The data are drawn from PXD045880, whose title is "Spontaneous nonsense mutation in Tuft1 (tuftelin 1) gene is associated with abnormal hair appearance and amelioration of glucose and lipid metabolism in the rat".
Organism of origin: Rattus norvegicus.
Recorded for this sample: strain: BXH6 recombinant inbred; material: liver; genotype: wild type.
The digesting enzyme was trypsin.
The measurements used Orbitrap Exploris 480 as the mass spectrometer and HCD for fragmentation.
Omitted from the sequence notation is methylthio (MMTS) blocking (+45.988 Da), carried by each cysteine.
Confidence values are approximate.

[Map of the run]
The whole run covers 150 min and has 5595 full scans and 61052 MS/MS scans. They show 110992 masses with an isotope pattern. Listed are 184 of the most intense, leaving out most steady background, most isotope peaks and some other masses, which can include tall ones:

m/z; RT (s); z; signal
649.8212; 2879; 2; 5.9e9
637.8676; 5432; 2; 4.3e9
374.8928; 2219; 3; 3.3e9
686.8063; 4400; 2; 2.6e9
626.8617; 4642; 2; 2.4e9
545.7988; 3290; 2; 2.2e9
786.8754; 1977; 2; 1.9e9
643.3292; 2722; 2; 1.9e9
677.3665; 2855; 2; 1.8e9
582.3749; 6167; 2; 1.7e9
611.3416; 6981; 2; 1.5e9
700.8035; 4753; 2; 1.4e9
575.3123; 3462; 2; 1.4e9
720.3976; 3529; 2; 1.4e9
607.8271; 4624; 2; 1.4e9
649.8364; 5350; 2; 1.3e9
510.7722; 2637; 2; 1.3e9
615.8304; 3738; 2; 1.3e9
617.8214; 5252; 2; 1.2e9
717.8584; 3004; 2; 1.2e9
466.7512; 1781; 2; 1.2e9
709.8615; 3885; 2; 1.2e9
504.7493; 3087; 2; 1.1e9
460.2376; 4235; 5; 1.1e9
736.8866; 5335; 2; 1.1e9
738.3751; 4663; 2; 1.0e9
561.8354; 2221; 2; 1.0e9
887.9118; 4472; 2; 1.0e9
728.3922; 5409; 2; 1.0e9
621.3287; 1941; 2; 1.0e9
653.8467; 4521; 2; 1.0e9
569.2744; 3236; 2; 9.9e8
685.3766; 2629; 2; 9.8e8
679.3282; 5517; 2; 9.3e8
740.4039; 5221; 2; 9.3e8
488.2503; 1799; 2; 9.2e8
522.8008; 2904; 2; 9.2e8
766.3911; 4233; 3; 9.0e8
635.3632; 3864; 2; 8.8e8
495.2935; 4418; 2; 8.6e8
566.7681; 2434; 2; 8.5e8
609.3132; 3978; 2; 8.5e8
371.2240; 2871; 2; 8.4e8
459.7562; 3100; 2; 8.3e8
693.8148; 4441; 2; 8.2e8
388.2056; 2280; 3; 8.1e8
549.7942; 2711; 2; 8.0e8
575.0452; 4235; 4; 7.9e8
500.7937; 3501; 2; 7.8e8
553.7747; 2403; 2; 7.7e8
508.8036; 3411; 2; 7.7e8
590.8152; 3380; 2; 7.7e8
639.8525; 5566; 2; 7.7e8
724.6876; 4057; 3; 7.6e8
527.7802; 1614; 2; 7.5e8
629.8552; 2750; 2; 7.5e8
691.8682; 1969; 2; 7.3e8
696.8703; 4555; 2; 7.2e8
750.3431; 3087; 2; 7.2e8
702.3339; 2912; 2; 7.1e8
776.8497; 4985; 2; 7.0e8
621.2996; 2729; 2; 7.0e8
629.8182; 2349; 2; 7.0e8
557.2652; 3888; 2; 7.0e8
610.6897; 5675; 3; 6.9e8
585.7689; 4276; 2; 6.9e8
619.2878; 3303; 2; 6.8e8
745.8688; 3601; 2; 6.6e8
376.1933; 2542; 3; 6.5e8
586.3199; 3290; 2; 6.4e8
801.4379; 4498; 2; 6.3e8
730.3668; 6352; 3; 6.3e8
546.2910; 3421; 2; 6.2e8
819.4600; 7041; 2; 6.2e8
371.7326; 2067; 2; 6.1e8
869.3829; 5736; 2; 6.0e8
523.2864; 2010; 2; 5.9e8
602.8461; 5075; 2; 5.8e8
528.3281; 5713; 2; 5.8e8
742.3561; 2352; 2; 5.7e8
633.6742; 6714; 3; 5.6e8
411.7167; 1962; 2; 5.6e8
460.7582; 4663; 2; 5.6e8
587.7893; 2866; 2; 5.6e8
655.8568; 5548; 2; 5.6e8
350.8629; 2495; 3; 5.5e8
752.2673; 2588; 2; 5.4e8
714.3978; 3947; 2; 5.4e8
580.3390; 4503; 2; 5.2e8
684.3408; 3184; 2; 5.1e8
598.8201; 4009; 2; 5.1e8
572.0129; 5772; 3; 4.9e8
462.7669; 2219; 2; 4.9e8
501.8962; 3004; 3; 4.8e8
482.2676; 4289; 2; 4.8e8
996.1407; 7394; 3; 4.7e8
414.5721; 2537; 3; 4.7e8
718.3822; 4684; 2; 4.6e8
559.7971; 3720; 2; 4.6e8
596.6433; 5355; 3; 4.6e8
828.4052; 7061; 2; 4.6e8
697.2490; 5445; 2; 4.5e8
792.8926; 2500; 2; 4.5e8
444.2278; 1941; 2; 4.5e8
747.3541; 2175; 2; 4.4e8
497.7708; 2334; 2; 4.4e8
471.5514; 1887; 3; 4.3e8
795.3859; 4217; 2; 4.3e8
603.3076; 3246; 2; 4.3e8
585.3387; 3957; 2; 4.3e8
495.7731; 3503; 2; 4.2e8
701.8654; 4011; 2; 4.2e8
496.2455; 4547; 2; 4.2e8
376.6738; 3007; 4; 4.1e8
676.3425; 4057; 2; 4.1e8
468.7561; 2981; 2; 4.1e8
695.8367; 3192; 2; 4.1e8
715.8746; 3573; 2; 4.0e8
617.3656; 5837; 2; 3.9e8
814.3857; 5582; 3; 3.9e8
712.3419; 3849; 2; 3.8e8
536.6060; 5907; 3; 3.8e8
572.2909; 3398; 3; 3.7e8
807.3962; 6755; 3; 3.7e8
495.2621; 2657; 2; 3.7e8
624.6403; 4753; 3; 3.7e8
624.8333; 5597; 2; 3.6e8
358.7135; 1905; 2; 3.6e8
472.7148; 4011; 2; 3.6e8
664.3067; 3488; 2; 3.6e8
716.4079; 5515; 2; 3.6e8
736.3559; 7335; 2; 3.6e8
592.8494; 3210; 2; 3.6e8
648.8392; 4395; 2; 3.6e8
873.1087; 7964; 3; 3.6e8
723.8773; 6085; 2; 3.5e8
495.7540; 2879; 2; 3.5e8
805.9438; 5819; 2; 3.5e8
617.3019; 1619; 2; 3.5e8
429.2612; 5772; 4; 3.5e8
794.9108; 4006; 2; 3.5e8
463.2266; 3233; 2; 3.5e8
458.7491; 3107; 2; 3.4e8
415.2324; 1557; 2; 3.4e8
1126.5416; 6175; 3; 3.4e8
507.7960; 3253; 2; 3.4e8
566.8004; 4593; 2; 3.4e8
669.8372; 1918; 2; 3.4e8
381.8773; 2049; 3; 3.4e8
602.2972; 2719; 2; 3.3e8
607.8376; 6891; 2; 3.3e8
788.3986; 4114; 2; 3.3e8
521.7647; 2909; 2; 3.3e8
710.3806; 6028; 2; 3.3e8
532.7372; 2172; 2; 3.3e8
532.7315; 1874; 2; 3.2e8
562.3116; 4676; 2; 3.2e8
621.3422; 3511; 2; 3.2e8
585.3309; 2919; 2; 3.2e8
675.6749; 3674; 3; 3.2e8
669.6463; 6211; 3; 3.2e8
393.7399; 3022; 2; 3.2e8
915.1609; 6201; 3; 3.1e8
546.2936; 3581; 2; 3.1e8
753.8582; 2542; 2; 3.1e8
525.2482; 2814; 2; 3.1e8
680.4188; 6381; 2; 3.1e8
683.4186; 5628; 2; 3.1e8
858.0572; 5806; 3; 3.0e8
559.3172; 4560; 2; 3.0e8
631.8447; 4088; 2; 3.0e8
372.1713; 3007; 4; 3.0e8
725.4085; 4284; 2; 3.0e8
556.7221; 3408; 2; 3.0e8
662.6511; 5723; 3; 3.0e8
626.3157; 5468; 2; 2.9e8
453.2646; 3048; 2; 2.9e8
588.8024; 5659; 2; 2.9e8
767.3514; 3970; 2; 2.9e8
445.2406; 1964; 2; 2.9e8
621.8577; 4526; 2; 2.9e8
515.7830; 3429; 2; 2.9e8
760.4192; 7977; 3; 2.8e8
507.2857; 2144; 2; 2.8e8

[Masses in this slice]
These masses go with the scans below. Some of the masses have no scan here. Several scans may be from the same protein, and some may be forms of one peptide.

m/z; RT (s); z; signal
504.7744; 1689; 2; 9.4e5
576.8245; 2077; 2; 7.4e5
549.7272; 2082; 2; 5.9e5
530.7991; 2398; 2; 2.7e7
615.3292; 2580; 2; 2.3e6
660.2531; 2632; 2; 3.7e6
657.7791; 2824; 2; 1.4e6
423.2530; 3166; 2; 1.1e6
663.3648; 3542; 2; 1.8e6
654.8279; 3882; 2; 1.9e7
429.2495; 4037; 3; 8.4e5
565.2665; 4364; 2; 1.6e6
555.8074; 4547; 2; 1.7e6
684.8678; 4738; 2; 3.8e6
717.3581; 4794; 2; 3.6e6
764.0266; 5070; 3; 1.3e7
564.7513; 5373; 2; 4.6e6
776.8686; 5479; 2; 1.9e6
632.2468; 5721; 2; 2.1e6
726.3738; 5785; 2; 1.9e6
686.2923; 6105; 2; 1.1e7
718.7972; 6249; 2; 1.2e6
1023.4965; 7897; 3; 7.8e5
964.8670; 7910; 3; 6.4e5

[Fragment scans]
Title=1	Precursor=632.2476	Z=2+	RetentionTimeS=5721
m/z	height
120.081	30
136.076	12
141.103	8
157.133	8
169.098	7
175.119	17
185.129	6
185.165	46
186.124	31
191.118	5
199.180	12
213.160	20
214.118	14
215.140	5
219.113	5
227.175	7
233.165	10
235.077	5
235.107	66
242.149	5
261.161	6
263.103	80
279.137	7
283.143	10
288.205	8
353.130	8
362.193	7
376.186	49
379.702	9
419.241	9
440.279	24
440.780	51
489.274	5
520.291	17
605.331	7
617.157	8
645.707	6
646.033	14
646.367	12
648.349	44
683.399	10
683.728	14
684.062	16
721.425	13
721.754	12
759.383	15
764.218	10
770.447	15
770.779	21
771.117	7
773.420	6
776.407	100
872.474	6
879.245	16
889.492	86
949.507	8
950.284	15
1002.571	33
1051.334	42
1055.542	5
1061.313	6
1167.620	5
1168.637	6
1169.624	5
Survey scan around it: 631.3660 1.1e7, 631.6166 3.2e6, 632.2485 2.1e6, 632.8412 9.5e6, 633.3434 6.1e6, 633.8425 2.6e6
Matched peaks: 120.08 imm F | 185.17 a2 | 213.16 b2 | 353.13 y3 | 617.16 y5 | 764.22 y6 | 879.25 y7 | 950.28 y8 | 1051.33 y9
Match: VLTADFCDGCK [very high]
Protein: AarF domain containing kinase 5 (Adck5, G3V9I7)
Probably co-isolated: DFLLQQTMLR, charge 2, m/z 632.84; its peaks: 175.12 y1 | 263.10 b2 | 288.21 y2 | 376.19 b3 | 419.24 y3 | 520.29 y4 | 648.35 y5 | 776.41 y6 | 889.49 y7 | 1002.57 y8

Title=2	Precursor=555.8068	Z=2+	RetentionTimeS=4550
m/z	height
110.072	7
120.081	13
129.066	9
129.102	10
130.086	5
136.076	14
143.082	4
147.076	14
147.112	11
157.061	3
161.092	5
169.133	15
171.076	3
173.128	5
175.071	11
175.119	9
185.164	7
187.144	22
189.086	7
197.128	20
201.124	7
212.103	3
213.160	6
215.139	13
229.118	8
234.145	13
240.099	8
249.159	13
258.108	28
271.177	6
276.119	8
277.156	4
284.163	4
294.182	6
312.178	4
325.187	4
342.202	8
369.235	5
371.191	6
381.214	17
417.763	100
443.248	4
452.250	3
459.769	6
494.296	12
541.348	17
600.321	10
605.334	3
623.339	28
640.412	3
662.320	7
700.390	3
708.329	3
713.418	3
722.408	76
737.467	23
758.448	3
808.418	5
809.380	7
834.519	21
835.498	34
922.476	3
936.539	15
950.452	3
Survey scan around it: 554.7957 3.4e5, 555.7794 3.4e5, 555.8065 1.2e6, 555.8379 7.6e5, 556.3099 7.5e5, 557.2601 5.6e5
Matched peaks: 120.08 imm F | 129.10 y1-18 | 130.09 y1-17 | 147.08 a2 | 147.11 y1 | 157.06 b2-18 | 161.09 internal ST-28 | 171.08 internal ST-18 | 175.07 b2 | 185.16 internal IV-28 | 187.14 internal TI-28 | 189.09 internal ST | 197.13 internal TI-18 | 201.12 internal VE-28 | 213.16 internal IV | 215.14 internal TI | 229.12 internal VE | 234.15 y2 | 258.11 b3-18 | 276.12 b3 | 312.18 y5(2+) | 342.20 internal IVE | 371.19 b4-18 | 381.21 y3 | 443.25 internal TIVE | 459.77 y8-18(2+) | 494.30 y4 | 605.33 y5-18 | 623.34 y5 | 722.41 y6 | 835.50 y7 | 936.54 y8
Match: SSTIVEIFSK [very high]
Protein: LIM domain and actin-binding protein 1 (Lima1, F1LR10)

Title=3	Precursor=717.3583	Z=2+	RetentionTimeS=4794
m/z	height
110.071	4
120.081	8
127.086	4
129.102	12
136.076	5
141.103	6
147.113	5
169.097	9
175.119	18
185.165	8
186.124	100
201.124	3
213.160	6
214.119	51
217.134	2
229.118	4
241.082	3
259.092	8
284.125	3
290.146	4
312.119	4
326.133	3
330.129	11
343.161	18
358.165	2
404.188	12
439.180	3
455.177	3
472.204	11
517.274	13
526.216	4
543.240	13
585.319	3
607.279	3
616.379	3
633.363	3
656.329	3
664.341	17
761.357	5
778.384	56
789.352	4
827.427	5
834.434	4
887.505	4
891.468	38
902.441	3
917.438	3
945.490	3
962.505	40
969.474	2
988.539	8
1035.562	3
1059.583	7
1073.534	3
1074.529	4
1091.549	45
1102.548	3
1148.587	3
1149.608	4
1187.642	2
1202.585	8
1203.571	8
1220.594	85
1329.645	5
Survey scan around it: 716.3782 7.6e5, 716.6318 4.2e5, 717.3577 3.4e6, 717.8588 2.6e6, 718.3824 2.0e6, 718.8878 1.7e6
Matched peaks: 120.08 imm F | 175.12 y1 | 186.12 a2 | 201.12 internal VE-28 | 214.12 b2 | 229.12 internal VE | 241.08 internal EE-18 | 259.09 internal EE | 290.15 y2 | 312.12 internal EEA-18 | 326.13 b3-17 | 330.13 internal EEA | 343.16 b3 | 404.19 y3 | 455.18 b4-17 | 472.20 b4 | 517.27 y4 | 526.22 b5-17 | 543.24 b5 | 656.33 b6 | 664.34 y5 | 761.36 y6-17 | 778.38 y6 | 891.47 y7 | 917.44 b8 | 962.51 y8 | 1073.53 y9-18 | 1074.53 y9-17 | 1091.55 y9 | 1202.59 y10-18 | 1203.57 y10-17 | 1220.59 y10
Match: NVEEAINFINDR [very high]
Protein: Aldehyde dehydrogenase family 3 member A2 (Aldh3a2, P30839)

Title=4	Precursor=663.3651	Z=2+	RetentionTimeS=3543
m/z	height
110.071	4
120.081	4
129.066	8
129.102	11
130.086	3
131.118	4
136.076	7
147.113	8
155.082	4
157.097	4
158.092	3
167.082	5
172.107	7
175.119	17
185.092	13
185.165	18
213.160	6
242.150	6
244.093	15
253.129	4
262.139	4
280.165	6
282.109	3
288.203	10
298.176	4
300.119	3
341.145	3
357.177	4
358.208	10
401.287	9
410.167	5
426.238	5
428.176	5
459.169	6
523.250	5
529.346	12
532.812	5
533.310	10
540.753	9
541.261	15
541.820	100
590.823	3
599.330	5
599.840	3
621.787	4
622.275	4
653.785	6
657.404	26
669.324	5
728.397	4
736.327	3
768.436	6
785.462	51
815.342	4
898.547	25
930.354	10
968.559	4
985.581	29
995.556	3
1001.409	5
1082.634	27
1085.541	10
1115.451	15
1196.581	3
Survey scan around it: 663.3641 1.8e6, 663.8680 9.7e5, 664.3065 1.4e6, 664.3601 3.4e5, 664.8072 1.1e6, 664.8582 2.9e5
Matched peaks: 129.07 b2 | 157.10 internal PS-28 | 158.09 y1-17 | 167.08 internal PS-18 | 175.12 y1 | 185.09 internal PS | 242.15 internal LQ | 244.09 b3 | 280.17 internal PSL-18 | 282.11 internal DPS-18 | 288.20 y2 | 298.18 internal PSL | 300.12 internal DPS | 341.15 b4 | 401.29 y3 | 410.17 b5-18 | 428.18 b5 | 523.25 b6-18 | 529.35 y4 | 532.81 y9-18(2+) | 533.31 y9-17(2+) | 541.26 b6 | 541.82 y9(2+) | 590.82 y10-17(2+) | 599.33 y10(2+) | 657.40 y5 | 669.32 b7 | 768.44 y6-17 | 785.46 y6 | 898.55 y7 | 968.56 y8-17 | 985.58 y8 | 1082.63 y9
Match: AGDPSLQQQLLR [very high]
Protein: Protein arginine methyltransferase NDUFAF7, mitochondrial (Ndufaf7, Q5XI79)

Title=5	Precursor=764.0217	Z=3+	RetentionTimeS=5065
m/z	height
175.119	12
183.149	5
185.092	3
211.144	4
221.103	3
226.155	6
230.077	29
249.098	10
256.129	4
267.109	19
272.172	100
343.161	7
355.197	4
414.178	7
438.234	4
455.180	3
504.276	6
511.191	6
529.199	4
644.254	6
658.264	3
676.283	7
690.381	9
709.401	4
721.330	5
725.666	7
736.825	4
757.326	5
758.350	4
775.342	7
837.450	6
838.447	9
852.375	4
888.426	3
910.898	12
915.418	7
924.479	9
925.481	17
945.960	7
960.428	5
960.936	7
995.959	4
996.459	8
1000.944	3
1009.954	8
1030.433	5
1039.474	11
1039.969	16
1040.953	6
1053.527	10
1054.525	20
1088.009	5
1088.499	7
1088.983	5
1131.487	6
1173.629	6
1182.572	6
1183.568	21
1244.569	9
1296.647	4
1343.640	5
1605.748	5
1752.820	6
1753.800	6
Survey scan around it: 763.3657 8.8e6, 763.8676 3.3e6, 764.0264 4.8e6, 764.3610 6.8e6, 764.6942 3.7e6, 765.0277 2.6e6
Matched peaks: 175.12 y1 | 249.10 b2-18 | 267.11 b2 | 272.17 y2 | 414.18 b3 | 438.23 internal PKPD | 511.19 b4-18 | 529.20 b4 | 658.26 b5-18 | 709.40 y6 | 757.33 b6-18 | 758.35 parent-17(3+) | 775.34 b6 | 888.43 b7 | 915.42 y8 | 1000.94 b18-18(2+) | 1009.95 b18(2+)
Match: EHFDFVLTSEAVGCPKPDPR [high]
Protein: Haloacid dehalogenase-like hydrolase domain-containing protein 3 (Hdhd3, A6J7V3)

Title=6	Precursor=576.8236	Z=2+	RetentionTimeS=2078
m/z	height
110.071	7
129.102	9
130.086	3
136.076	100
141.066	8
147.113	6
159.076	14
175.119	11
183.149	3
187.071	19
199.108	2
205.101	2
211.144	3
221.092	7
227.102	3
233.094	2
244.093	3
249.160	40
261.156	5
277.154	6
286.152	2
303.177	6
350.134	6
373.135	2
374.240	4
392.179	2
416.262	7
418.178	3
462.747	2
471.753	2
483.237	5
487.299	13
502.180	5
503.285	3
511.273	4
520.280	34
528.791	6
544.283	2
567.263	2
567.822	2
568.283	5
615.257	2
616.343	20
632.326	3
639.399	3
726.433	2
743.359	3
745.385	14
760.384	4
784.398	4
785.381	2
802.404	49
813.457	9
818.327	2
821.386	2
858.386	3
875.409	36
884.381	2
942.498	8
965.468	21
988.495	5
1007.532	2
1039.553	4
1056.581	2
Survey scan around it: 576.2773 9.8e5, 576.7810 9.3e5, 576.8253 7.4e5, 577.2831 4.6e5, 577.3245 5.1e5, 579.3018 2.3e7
Matched peaks: 110.07 imm H | 175.12 y1 | 183.15 a2 | 211.14 b2 | 462.75 y8-18(2+) | 471.75 y8(2+) | 511.27 y9-18(2+) | 520.28 y9(2+) | 567.82 parent-18(2+) | 639.40 y5 | 813.46 y7 | 942.50 y8 | 1039.55 y9
Match: LPESSHTLLR [very high]
Protein: Tubulin-specific chaperone D (Tbcd, A0A8I5ZJB6)
Probably co-isolated: YIDQEELNK, charge 2, m/z 576.28; its peaks: 147.11 y1 | 261.16 y2 | 277.15 b2 | 374.24 y3 | 392.18 b3 | 503.29 y4 | 632.33 y5 | 760.38 y6 | 875.41 y7 | 988.50 y8

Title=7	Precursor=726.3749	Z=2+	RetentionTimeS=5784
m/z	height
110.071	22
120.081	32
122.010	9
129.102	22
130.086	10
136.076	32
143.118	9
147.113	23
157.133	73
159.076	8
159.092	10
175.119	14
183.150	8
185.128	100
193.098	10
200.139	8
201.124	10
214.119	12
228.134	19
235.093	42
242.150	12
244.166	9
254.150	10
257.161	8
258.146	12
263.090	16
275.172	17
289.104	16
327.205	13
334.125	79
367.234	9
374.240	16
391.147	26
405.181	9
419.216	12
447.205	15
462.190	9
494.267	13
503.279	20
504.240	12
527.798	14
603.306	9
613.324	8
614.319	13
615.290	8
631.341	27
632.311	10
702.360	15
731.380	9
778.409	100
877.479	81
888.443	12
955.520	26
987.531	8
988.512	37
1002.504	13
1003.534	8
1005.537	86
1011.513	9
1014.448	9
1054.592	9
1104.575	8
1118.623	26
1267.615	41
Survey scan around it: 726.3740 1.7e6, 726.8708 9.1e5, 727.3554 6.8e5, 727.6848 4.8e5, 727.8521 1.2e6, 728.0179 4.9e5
Matched peaks: 120.08 imm F | 129.10 y1-18 | 130.09 y1-17 | 147.11 y1 | 157.13 a2 | 185.13 b2 | 200.14 internal QV-28 | 228.13 internal QV | 235.09 internal LC-28 | 242.15 internal IQ | 257.16 y2-18 | 258.15 y2-17 | 263.09 internal LC | 275.17 y2 | 334.13 b3 | 374.24 y3 | 391.15 internal CIQ | 419.22 a4 | 447.21 b4 | 494.27 y8-18(2+) | 503.28 y4 | 613.32 y5-18 | 614.32 y5-17 | 631.34 y5 | 778.41 y6 | 877.48 y7 | 987.53 y8-18 | 988.51 y8-17 | 1005.54 y8 | 1118.62 y9 | 1267.62 y10
Match: ALCIQVFQEVQK [very high]
Protein: Small ribosomal subunit protein uS15m (Mrps15, Q5XI37)

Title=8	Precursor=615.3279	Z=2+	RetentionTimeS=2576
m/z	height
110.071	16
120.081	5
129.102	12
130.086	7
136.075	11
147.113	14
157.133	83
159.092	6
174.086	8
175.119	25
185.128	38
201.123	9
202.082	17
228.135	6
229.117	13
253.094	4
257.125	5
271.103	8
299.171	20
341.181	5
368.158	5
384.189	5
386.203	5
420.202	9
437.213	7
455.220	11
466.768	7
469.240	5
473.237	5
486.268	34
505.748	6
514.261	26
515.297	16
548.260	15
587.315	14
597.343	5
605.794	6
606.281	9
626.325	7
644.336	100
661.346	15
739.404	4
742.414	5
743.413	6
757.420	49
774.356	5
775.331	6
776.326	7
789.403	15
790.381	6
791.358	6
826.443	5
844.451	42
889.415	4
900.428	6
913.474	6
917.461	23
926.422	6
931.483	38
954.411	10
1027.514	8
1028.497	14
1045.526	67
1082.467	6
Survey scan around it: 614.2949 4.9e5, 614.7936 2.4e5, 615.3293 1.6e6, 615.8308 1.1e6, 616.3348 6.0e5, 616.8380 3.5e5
Matched peaks: 157.13 a2 | 174.09 internal NS-28 | 175.12 y1 | 185.13 b2 | 201.12 internal SL | 202.08 internal NS | 228.14 internal IN | 299.17 b3 | 386.20 b4 | 455.22 b5-18 | 469.24 y4-17 | 473.24 b5 | 486.27 y4 | 514.26 y10-18(2+) | 587.32 y5 | 644.34 y6 | 739.40 y7-18 | 757.42 y7 | 826.44 y8-18 | 844.45 y8 | 913.47 y9-18 | 931.48 y9 | 1027.51 y10-18 | 1028.50 y10-17 | 1045.53 y10
Match: AINSSLGTPVDR [very high]
Protein: AarF domain containing kinase 5 (Adck5, G3V9I7)

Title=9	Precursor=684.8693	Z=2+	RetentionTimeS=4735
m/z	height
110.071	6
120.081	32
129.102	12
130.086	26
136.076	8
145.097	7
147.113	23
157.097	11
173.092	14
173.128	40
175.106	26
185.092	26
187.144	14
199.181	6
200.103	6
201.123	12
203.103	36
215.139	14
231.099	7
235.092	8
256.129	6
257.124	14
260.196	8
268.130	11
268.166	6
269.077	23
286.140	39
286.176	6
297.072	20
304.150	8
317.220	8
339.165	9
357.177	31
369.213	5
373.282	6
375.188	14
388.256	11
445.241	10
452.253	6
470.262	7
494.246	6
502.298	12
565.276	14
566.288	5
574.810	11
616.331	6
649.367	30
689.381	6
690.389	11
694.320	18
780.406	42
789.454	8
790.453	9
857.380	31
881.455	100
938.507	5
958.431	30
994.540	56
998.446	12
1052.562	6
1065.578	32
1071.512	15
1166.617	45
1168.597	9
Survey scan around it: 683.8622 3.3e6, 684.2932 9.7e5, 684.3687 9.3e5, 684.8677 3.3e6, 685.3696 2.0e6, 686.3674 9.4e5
Matched peaks: 120.08 imm F | 129.10 y1-18 | 130.09 y1-17 | 145.10 internal TA-28 | 147.11 y1 | 173.09 internal TA | 175.11 a2 | 185.09 b2-18 | 187.14 internal LT-28 | 203.10 b2 | 215.14 internal LT | 260.20 y2 | 268.17 internal TAL-18 | 286.14 b3-18 | 286.18 internal TAL | 304.15 b3 | 317.22 y3 | 357.18 b4-18 | 375.19 b4 | 388.26 y4 | 470.26 b5-18 | 502.30 y5 | 574.81 y11-18(2+) | 649.37 y6 | 780.41 y7 | 881.46 y8 | 994.54 y9 | 1065.58 y10 | 1166.62 y11
Match: TTTALTMFNAGIK [very high]
Protein: N-fatty-acyl-amino acid synthase/hydrolase PM20D1 (Pm20d1, A6IC31)
Probably co-isolated: FCLTYEASMTR, charge 2, m/z 684.29; its peaks: 297.07 b2 | 565.28 y5 | 694.32 y6 | 857.38 y7 | 958.43 y8 | 1071.51 y9

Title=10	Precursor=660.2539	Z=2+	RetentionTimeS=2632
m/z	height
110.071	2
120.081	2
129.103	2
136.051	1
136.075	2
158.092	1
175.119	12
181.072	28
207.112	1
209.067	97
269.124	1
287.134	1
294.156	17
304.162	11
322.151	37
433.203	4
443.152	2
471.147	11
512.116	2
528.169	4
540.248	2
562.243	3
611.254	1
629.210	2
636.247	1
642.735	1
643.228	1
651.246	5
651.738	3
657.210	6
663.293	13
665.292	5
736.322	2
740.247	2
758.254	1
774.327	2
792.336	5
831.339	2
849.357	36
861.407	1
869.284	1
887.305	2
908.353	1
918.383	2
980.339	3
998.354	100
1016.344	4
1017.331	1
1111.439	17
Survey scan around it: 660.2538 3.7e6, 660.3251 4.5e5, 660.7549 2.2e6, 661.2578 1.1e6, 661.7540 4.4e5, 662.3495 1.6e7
Matched peaks: 136.08 imm Y | 158.09 y1-17 | 175.12 y1 | 287.13 y2-17 | 304.16 y2 | 433.20 y3 | 651.25 parent-18(2+) | 651.74 parent-17(2+) | 869.28 b7-18 | 887.31 b7 | 1016.34 b8
Match: DSDTYRCEER [very low]
Protein: Dual specificity protein kinase CLK3 (Clk3, Q63117), if the peptide is right

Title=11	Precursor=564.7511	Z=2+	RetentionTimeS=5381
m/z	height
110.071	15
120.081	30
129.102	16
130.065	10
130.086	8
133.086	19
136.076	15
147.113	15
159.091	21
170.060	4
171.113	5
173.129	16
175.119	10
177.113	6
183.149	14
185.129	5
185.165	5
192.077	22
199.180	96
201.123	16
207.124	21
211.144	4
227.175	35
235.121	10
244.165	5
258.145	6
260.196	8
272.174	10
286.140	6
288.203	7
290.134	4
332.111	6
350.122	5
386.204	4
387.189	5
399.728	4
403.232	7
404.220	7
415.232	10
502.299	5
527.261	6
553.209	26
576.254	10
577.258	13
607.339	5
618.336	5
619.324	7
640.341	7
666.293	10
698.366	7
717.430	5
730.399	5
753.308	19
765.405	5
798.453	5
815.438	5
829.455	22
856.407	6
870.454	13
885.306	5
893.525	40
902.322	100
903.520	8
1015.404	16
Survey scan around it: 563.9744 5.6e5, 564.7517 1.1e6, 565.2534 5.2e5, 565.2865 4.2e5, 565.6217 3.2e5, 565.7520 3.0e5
Matched peaks: 129.10 y1-18 | 130.09 y1-17 | 147.11 y1 | 199.18 a2 | 227.18 b2 | 258.15 y2-18 | 332.11 internal LCS-18 | 350.12 internal LCS | 386.20 y3-18 | 387.19 y3-17 | 553.21 y4 | 666.29 y5 | 902.32 y7 | 1015.40 y8
Match: LLCSICQEK [very high]
Protein: Similar to human chromosome 19 open reading frame 12 (C1h19orf12, D3ZWS2)

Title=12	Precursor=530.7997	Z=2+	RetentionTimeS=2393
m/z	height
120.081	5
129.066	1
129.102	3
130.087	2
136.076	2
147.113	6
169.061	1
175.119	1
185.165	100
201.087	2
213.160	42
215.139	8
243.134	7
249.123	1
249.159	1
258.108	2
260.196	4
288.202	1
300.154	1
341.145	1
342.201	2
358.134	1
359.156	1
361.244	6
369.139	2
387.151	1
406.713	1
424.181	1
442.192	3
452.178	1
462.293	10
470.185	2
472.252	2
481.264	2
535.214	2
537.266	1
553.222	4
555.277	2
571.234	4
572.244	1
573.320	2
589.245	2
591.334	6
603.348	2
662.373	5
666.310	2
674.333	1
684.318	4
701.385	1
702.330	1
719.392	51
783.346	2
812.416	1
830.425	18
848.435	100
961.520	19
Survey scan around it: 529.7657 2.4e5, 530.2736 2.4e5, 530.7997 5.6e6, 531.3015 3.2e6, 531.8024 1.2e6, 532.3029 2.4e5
Matched peaks: 129.07 internal GA | 129.10 y1-18 | 130.09 y1-17 | 147.11 y1 | 185.17 a2 | 201.09 internal AE | 213.16 b2 | 215.14 internal TL | 243.13 internal LE | 258.11 internal EGA | 260.20 y2 | 300.15 internal LEG | 342.20 b3 | 359.16 internal GAET | 361.24 y3 | 387.15 internal EGAE | 462.29 y4 | 481.26 y9(2+) | 573.32 y5-18 | 591.33 y5 | 662.37 y6 | 701.39 y7-18 | 719.39 y7 | 830.43 y8-18 | 848.44 y8 | 961.52 y9
Match: VLEGAETTLK [very high]
Protein: Haloacid dehalogenase-like hydrolase domain-containing protein 3 (Hdhd3, A6J7V3)

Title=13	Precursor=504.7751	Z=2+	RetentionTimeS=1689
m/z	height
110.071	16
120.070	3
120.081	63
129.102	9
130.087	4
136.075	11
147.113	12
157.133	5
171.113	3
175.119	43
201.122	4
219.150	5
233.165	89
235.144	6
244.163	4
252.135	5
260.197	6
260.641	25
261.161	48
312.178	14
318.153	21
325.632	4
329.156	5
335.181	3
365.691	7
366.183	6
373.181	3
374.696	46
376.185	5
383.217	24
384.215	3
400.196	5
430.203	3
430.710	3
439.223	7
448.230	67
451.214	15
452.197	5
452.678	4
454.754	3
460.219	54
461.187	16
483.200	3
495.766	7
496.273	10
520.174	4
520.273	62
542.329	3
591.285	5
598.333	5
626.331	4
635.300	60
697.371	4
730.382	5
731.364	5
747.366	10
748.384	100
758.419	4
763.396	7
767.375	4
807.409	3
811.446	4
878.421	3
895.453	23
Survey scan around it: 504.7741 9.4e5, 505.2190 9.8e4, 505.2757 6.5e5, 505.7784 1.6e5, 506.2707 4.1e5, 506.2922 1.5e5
Matched peaks: 110.07 imm H | 120.08 imm F | 175.12 y1 | 233.17 a2 | 260.64 y4(2+) | 261.16 b2 | 312.18 y2 | 318.15 y5(2+) | 365.69 y6-18(2+) | 374.70 y6(2+) | 376.19 internal FLD | 383.22 y3 | 439.22 y7-18(2+) | 448.23 y7(2+) | 461.19 internal DHAH | 495.77 parent-18(2+) | 520.27 y4 | 598.33 a5 | 626.33 b5 | 635.30 y5 | 697.37 b6 | 731.36 y6-17 | 748.38 y6 | 878.42 y7-17 | 895.45 y7
Match: LFLDHAHR [very high]
Protein: Stalled ribosome sensor GCN1 (Gcn1, F1LRI5)

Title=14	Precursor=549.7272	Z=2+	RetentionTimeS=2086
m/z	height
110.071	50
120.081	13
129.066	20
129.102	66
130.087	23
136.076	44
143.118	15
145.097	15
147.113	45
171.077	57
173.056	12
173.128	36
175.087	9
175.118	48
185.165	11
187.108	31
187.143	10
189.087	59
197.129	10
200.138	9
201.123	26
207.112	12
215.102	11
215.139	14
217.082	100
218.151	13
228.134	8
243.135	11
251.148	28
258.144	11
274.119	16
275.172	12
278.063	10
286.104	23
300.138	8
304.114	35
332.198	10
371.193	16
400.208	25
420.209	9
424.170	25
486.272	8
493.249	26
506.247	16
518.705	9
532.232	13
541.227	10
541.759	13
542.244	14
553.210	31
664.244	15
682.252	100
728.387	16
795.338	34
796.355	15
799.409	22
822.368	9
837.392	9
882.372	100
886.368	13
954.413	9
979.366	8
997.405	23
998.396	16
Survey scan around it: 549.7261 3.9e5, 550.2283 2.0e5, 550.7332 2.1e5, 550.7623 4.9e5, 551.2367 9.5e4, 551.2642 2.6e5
Matched peaks: 129.10 y1-18 | 130.09 y1-17 | 147.11 y1 | 173.13 internal SI-28 | 189.09 a2 | 201.12 internal SI | 215.14 internal IE-28 | 217.08 b2 | 243.14 internal IE | 258.14 y2-17 | 275.17 y2 | 278.06 internal CQ | 286.10 b3-18 | 304.11 b3 | 424.17 y3 | 553.21 y4 | 664.24 y5-18 | 682.25 y5 | 795.34 y6 | 882.37 y7 | 997.41 y8
Match: TDSIEECQK [very high]
Protein: Plasma kallikrein (Klkb1, P14272)

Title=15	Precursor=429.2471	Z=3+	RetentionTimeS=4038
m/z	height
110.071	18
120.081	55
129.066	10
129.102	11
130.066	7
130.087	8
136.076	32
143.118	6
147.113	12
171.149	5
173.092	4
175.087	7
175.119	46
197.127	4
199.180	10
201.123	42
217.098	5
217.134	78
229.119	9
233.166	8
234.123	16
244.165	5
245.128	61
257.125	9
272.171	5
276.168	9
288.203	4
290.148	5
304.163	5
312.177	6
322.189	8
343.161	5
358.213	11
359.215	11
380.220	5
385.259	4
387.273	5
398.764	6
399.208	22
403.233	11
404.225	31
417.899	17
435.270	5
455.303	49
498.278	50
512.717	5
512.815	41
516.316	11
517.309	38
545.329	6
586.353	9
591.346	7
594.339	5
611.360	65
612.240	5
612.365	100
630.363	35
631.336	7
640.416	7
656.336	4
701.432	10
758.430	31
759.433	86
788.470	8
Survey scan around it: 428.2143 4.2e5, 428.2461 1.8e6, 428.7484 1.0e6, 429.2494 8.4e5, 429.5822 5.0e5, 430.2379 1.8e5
Matched peaks: 129.07 b2 | 175.12 y1 | 257.13 b3 | 276.17 y2 | 404.23 y3 | 517.31 y4 | 656.34 b7 | 701.43 y6 | 788.47 y7
Match: GAQQISALLQTR [high]
Protein: N-fatty-acyl-amino acid synthase/hydrolase PM20D1 (Pm20d1, A6IC31)

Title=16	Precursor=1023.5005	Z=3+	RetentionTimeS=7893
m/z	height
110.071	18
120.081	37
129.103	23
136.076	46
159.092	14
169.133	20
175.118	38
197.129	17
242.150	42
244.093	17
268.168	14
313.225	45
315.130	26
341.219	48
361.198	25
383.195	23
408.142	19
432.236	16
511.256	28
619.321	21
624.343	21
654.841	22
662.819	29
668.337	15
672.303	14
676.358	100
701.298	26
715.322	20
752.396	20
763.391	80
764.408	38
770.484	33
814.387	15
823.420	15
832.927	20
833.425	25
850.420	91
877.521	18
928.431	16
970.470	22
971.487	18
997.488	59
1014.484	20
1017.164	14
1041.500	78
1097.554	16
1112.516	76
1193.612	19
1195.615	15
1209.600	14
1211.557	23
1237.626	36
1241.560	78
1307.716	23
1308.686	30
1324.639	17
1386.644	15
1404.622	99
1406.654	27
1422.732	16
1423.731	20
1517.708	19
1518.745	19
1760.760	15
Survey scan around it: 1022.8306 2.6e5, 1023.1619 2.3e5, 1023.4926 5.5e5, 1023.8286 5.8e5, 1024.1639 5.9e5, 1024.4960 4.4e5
Matched peaks: 120.08 imm F | 136.08 imm Y | 159.09 imm W | 169.13 internal VP-28 | 175.12 y1 | 197.13 internal VP | 242.15 b3 | 244.09 internal DQ | 268.17 internal APV | 313.23 a4 | 315.13 internal DAQ | 341.22 b4 | 361.20 y2 | 383.20 internal VPDA | 408.14 internal YED | 432.24 y3 | 624.34 b7 | 676.36 y5 | 752.40 b8 | 763.39 y6 | 814.39 y13-18(2+) | 850.42 y7 | 970.47 b10 | 997.49 y8 | 1014.48 y17(2+) | 1041.50 b11 | 1112.52 y9 | 1237.63 b13 | 1241.56 y10 | 1404.62 y11 | 1406.65 b15-17 | 1517.71 y12
Match: LAGVPDAQAM[+15.9949]APVADQLYEDFSSPFAWR [high]
Protein: Haloacid dehalogenase-like hydrolase domain-containing protein 3 (Hdhd3, A6J7V3)

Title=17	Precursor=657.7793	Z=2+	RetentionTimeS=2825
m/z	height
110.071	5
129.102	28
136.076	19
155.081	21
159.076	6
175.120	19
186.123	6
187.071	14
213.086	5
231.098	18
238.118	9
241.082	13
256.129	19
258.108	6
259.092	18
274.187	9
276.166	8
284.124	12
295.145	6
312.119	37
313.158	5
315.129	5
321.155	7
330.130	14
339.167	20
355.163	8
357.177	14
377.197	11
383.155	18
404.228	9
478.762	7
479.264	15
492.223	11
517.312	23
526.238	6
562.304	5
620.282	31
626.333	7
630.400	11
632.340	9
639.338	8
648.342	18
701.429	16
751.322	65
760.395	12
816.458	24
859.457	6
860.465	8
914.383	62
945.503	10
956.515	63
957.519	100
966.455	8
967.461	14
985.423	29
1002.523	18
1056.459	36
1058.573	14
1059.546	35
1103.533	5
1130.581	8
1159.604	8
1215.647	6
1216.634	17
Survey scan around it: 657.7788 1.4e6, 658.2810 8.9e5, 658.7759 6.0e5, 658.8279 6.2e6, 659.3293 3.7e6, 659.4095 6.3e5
Matched peaks: 136.08 imm Y | 175.12 y1 | 231.10 a2 | 241.08 b2-18 | 259.09 b2 | 312.12 b3-18 | 330.13 b3 | 377.20 y3 | 383.16 b4-18 | 492.22 y4 | 620.28 y5 | 751.32 y6 | 914.38 y7 | 985.42 y8 | 1056.46 y9
Match: EEAAYMQDMAR [very high]
Protein: AarF domain containing kinase 5 (Adck5, G3V9I7)

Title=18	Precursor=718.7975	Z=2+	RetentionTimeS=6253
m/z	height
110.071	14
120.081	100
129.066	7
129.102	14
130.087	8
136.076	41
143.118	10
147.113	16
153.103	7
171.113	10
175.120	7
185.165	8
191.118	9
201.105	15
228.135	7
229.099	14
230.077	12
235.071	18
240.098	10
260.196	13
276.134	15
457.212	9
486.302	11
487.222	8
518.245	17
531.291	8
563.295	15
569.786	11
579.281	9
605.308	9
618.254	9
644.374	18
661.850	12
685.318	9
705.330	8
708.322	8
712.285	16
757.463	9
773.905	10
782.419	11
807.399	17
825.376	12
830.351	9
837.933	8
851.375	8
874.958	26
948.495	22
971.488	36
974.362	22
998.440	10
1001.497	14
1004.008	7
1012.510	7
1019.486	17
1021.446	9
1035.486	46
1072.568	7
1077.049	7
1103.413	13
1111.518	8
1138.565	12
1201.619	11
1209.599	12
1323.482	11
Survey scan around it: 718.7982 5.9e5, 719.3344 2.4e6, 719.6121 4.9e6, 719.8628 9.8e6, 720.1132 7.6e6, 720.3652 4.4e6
Matched peaks: 120.08 imm F | 136.08 imm Y | 143.12 a2 | 153.10 b2-18 | 171.11 b2 | 175.12 y1 | 563.30 y5 | 712.29 y6 | 825.38 y7 | 974.36 y8 | 1103.41 y9 | 1323.48 y11
Match: IGYECLCPSGFR [very high]
Protein: Low-density lipoprotein receptor (Ldlr, P35952)

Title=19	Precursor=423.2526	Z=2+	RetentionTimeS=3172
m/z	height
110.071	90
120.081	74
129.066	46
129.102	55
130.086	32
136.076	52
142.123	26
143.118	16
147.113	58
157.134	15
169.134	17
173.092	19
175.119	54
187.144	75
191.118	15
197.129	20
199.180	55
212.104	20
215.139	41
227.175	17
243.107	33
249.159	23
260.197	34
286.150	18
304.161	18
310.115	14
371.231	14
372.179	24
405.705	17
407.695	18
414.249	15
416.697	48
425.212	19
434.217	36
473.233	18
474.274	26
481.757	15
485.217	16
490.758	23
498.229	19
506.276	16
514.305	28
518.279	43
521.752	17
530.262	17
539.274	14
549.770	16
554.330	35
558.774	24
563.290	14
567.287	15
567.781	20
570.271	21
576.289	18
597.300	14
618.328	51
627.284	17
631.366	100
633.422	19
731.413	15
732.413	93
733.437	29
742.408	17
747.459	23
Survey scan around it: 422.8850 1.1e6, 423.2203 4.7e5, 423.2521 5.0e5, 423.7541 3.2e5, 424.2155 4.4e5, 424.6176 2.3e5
Matched peaks: 129.10 y1-18 | 130.09 y1-17 | 147.11 y1 | 187.14 a2 | 197.13 b2-18 | 215.14 b2 | 260.20 y2 | 371.23 y3-18 | 372.18 internal LEE | 414.25 parent-18(2+) | 518.28 y4 | 631.37 y5 | 732.41 y6
Match: LTLEELK [low] / LTIEELK [very low]
Leucine and isoleucine cannot be told apart here.
Protein: Utrophin (Utrn, G3V7L1) (or a close relative)

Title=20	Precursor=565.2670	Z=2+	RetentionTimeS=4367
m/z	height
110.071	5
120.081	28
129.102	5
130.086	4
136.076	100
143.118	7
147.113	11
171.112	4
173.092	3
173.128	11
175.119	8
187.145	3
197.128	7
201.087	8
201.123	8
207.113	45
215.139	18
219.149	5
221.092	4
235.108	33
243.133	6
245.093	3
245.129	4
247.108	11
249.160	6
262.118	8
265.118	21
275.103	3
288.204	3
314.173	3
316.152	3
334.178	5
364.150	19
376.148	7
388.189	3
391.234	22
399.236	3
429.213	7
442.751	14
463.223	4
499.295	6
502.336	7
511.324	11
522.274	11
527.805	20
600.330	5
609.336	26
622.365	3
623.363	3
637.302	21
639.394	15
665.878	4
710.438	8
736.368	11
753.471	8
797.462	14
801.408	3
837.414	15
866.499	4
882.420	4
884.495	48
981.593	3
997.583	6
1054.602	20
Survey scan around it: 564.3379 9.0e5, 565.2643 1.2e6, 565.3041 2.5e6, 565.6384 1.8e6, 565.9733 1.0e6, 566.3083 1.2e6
Matched peaks: 120.08 imm F | 129.10 y1-18 | 130.09 y1-17 | 136.08 imm Y | 147.11 y1 | 265.12 a2 | 275.10 b2-18 | 316.15 internal TVD | 376.15 b3-18 | 391.23 y3 | 522.27 y4 | 637.30 y5 | 736.37 y6 | 837.41 y7
Match: EYTVDMPFK [very high]
Protein: Serpin family B member 9 (Serpinb9, A0A8I6A0T8)

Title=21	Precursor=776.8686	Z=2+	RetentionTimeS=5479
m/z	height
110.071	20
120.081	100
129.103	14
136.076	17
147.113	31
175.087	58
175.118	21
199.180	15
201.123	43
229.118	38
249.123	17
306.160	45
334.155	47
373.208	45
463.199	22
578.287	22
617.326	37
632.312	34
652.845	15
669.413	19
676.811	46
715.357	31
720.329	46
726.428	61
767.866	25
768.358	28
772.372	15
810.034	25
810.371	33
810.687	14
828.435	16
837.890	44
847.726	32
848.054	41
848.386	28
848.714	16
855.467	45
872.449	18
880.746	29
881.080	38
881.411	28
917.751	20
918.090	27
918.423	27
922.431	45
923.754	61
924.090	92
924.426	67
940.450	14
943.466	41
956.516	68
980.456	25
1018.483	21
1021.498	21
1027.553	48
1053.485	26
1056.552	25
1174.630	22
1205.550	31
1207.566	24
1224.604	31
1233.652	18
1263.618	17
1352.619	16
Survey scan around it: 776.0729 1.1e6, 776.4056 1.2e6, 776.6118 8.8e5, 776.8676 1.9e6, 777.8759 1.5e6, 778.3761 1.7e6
Matched peaks: 110.07 imm H | 120.08 imm F | 129.10 y1-18 | 147.11 y1 | 201.12 b2 | 676.81 y11(2+) | 715.36 y6 | 720.33 y12(2+) | 767.87 parent-18(2+) | 768.36 parent-17(2+) | 828.44 y7 | 943.47 y8 | 1056.55 y9 | 1205.55 y10 | 1352.62 y11
Match: ISFCLDIHNMSVK [very high]
Protein: 26S proteasome non-ATPase regulatory subunit 3 (Psmd3, A6HIT6)

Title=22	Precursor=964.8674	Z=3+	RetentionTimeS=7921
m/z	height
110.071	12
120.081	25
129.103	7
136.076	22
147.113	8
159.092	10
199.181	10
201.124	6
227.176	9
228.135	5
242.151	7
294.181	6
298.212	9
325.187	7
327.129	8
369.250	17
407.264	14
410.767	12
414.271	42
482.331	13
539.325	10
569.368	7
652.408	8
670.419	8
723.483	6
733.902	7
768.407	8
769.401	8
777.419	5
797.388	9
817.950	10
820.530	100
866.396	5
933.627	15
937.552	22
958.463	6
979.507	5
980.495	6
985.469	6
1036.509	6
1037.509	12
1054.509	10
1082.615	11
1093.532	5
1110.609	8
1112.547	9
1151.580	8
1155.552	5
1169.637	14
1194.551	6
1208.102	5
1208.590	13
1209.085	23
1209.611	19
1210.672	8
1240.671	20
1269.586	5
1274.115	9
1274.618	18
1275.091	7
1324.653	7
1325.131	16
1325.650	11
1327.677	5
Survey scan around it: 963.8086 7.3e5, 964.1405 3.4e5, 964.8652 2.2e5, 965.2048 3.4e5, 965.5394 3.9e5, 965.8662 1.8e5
Matched peaks: 129.10 y1-18 | 147.11 y1 | 199.18 a2 | 201.12 internal LS | 227.18 b2 | 228.14 internal QV | 298.21 b3 | 369.25 b4 | 407.26 internal PPLV | 410.77 y8(2+) | 414.27 y4 | 482.33 b5 | 569.37 b6 | 652.41 b7-18 | 670.42 b7 | 723.48 y7 | 769.40 y15-18(2+) | 820.53 y8 | 933.63 y9 | 1082.62 y10 | 1110.61 b11 | 1169.64 y11 | 1240.67 y12
Match: LIAALSTPSQQVQESVASCLPPLVPAVK [high]
Protein: Stalled ribosome sensor GCN1 (Gcn1, F1LRI5)

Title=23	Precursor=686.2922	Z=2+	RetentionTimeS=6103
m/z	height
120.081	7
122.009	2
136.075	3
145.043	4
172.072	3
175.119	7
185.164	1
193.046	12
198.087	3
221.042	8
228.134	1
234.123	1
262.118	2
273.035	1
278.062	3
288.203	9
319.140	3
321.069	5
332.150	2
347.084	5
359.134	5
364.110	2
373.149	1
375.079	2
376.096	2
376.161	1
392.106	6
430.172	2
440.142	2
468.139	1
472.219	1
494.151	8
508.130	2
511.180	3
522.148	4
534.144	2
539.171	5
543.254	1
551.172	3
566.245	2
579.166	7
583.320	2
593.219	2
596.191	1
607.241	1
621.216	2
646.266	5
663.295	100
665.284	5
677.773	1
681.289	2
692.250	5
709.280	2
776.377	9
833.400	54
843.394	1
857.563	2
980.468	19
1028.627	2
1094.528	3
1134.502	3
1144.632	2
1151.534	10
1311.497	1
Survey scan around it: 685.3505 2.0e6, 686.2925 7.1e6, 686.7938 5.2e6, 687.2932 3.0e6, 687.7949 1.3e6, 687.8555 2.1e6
Matched peaks: 120.08 imm F | 172.07 internal GN | 175.12 y1 | 193.05 a2 | 221.04 b2 | 234.12 internal NF-28 | 262.12 internal NF | 278.06 b3 | 288.20 y2 | 319.14 internal GNF | 321.07 internal CGN | 364.11 a4 | 375.08 b4-17 | 376.10 internal PCE | 376.16 internal GNFG | 392.11 b4 | 468.14 internal CGNF | 511.18 a5 | 522.15 b5-17 | 539.17 b5 | 566.25 y4 | 579.17 b6-17 | 596.19 b6 | 646.27 y5-17 | 663.30 y5 | 677.77 parent-17(2+) | 681.29 a7 | 692.25 b7-17 | 709.28 b7 | 776.38 y6 | 833.40 y7 | 980.47 y8 | 1134.50 y10-17 | 1151.53 y10
Match: ACGNFGIPCELR [very high]
Protein: Bifunctional phosphoribosylaminoimidazole carboxylase/phosphoribosylaminoimidazole succinocarboxamide synthetase (Paics, P51583)

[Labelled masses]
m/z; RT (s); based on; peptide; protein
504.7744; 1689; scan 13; LFLDHAHR; Gcn1
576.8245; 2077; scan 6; LPESSHTLLR; Tbcd
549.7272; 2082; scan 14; TDSIEECQK; Klkb1
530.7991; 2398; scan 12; VLEGAETTLK; Hdhd3
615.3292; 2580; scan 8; AINSSLGTPVDR; Adck5
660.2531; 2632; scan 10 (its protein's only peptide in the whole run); DSDTYRCEER (only a guess); Clk3, if the peptide is right (rests on one peptide)
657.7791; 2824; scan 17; EEAAYMQDMAR; Adck5
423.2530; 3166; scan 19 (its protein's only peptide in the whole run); LTLEELK (I or L uncertain); Utrn (or a close relative) (rests on one peptide)
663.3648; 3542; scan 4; AGDPSLQQQLLR; Ndufaf7
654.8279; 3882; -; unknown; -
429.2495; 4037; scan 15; GAQQISALLQTR; Pm20d1
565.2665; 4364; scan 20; EYTVDMPFK; Serpinb9
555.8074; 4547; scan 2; SSTIVEIFSK; Lima1
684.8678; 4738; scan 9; TTTALTMFNAGIK; Pm20d1
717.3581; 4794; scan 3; NVEEAINFINDR; Aldh3a2
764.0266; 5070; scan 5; EHFDFVLTSEAVGCPKPDPR; Hdhd3
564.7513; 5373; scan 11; LLCSICQEK; C1h19orf12
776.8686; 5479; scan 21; ISFCLDIHNMSVK; Psmd3
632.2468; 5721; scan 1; VLTADFCDGCK; Adck5
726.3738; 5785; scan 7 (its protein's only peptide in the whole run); ALCIQVFQEVQK; Mrps15 (rests on one peptide)
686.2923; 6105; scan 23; ACGNFGIPCELR; Paics
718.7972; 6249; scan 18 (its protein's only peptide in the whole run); IGYECLCPSGFR; Ldlr (rests on one peptide)
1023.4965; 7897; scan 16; LAGVPDAQAM[+15.9949]APVADQLYEDFSSPFAWR; Hdhd3
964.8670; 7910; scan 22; LIAALSTPSQQVQESVASCLPPLVPAVK; Gcn1

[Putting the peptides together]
- Scans 1, 8 and 17: 3 peptides of AarF domain containing kinase 5 (Adck5, G3V9I7). These scans cover residues 379-389, 517-527 and 556-567 of its 649 residues.
- Scans 5, 12 and 16: 3 peptides of Haloacid dehalogenase-like hydrolase domain-containing protein 3 (Hdhd3, A6J7V3). These scans cover residues 85-122 and 152-171 of its 251 residues.
- Scans 9 and 15: 2 peptides of N-fatty-acyl-amino acid synthase/hydrolase PM20D1 (Pm20d1, A6IC31). These scans cover residues 198-209 and 337-349 of its 503 residues.
- Scans 13 and 22: 2 peptides of Stalled ribosome sensor GCN1 (Gcn1, F1LRI5). These scans cover residues 549-556 and 1344-1371 of its 2671 residues.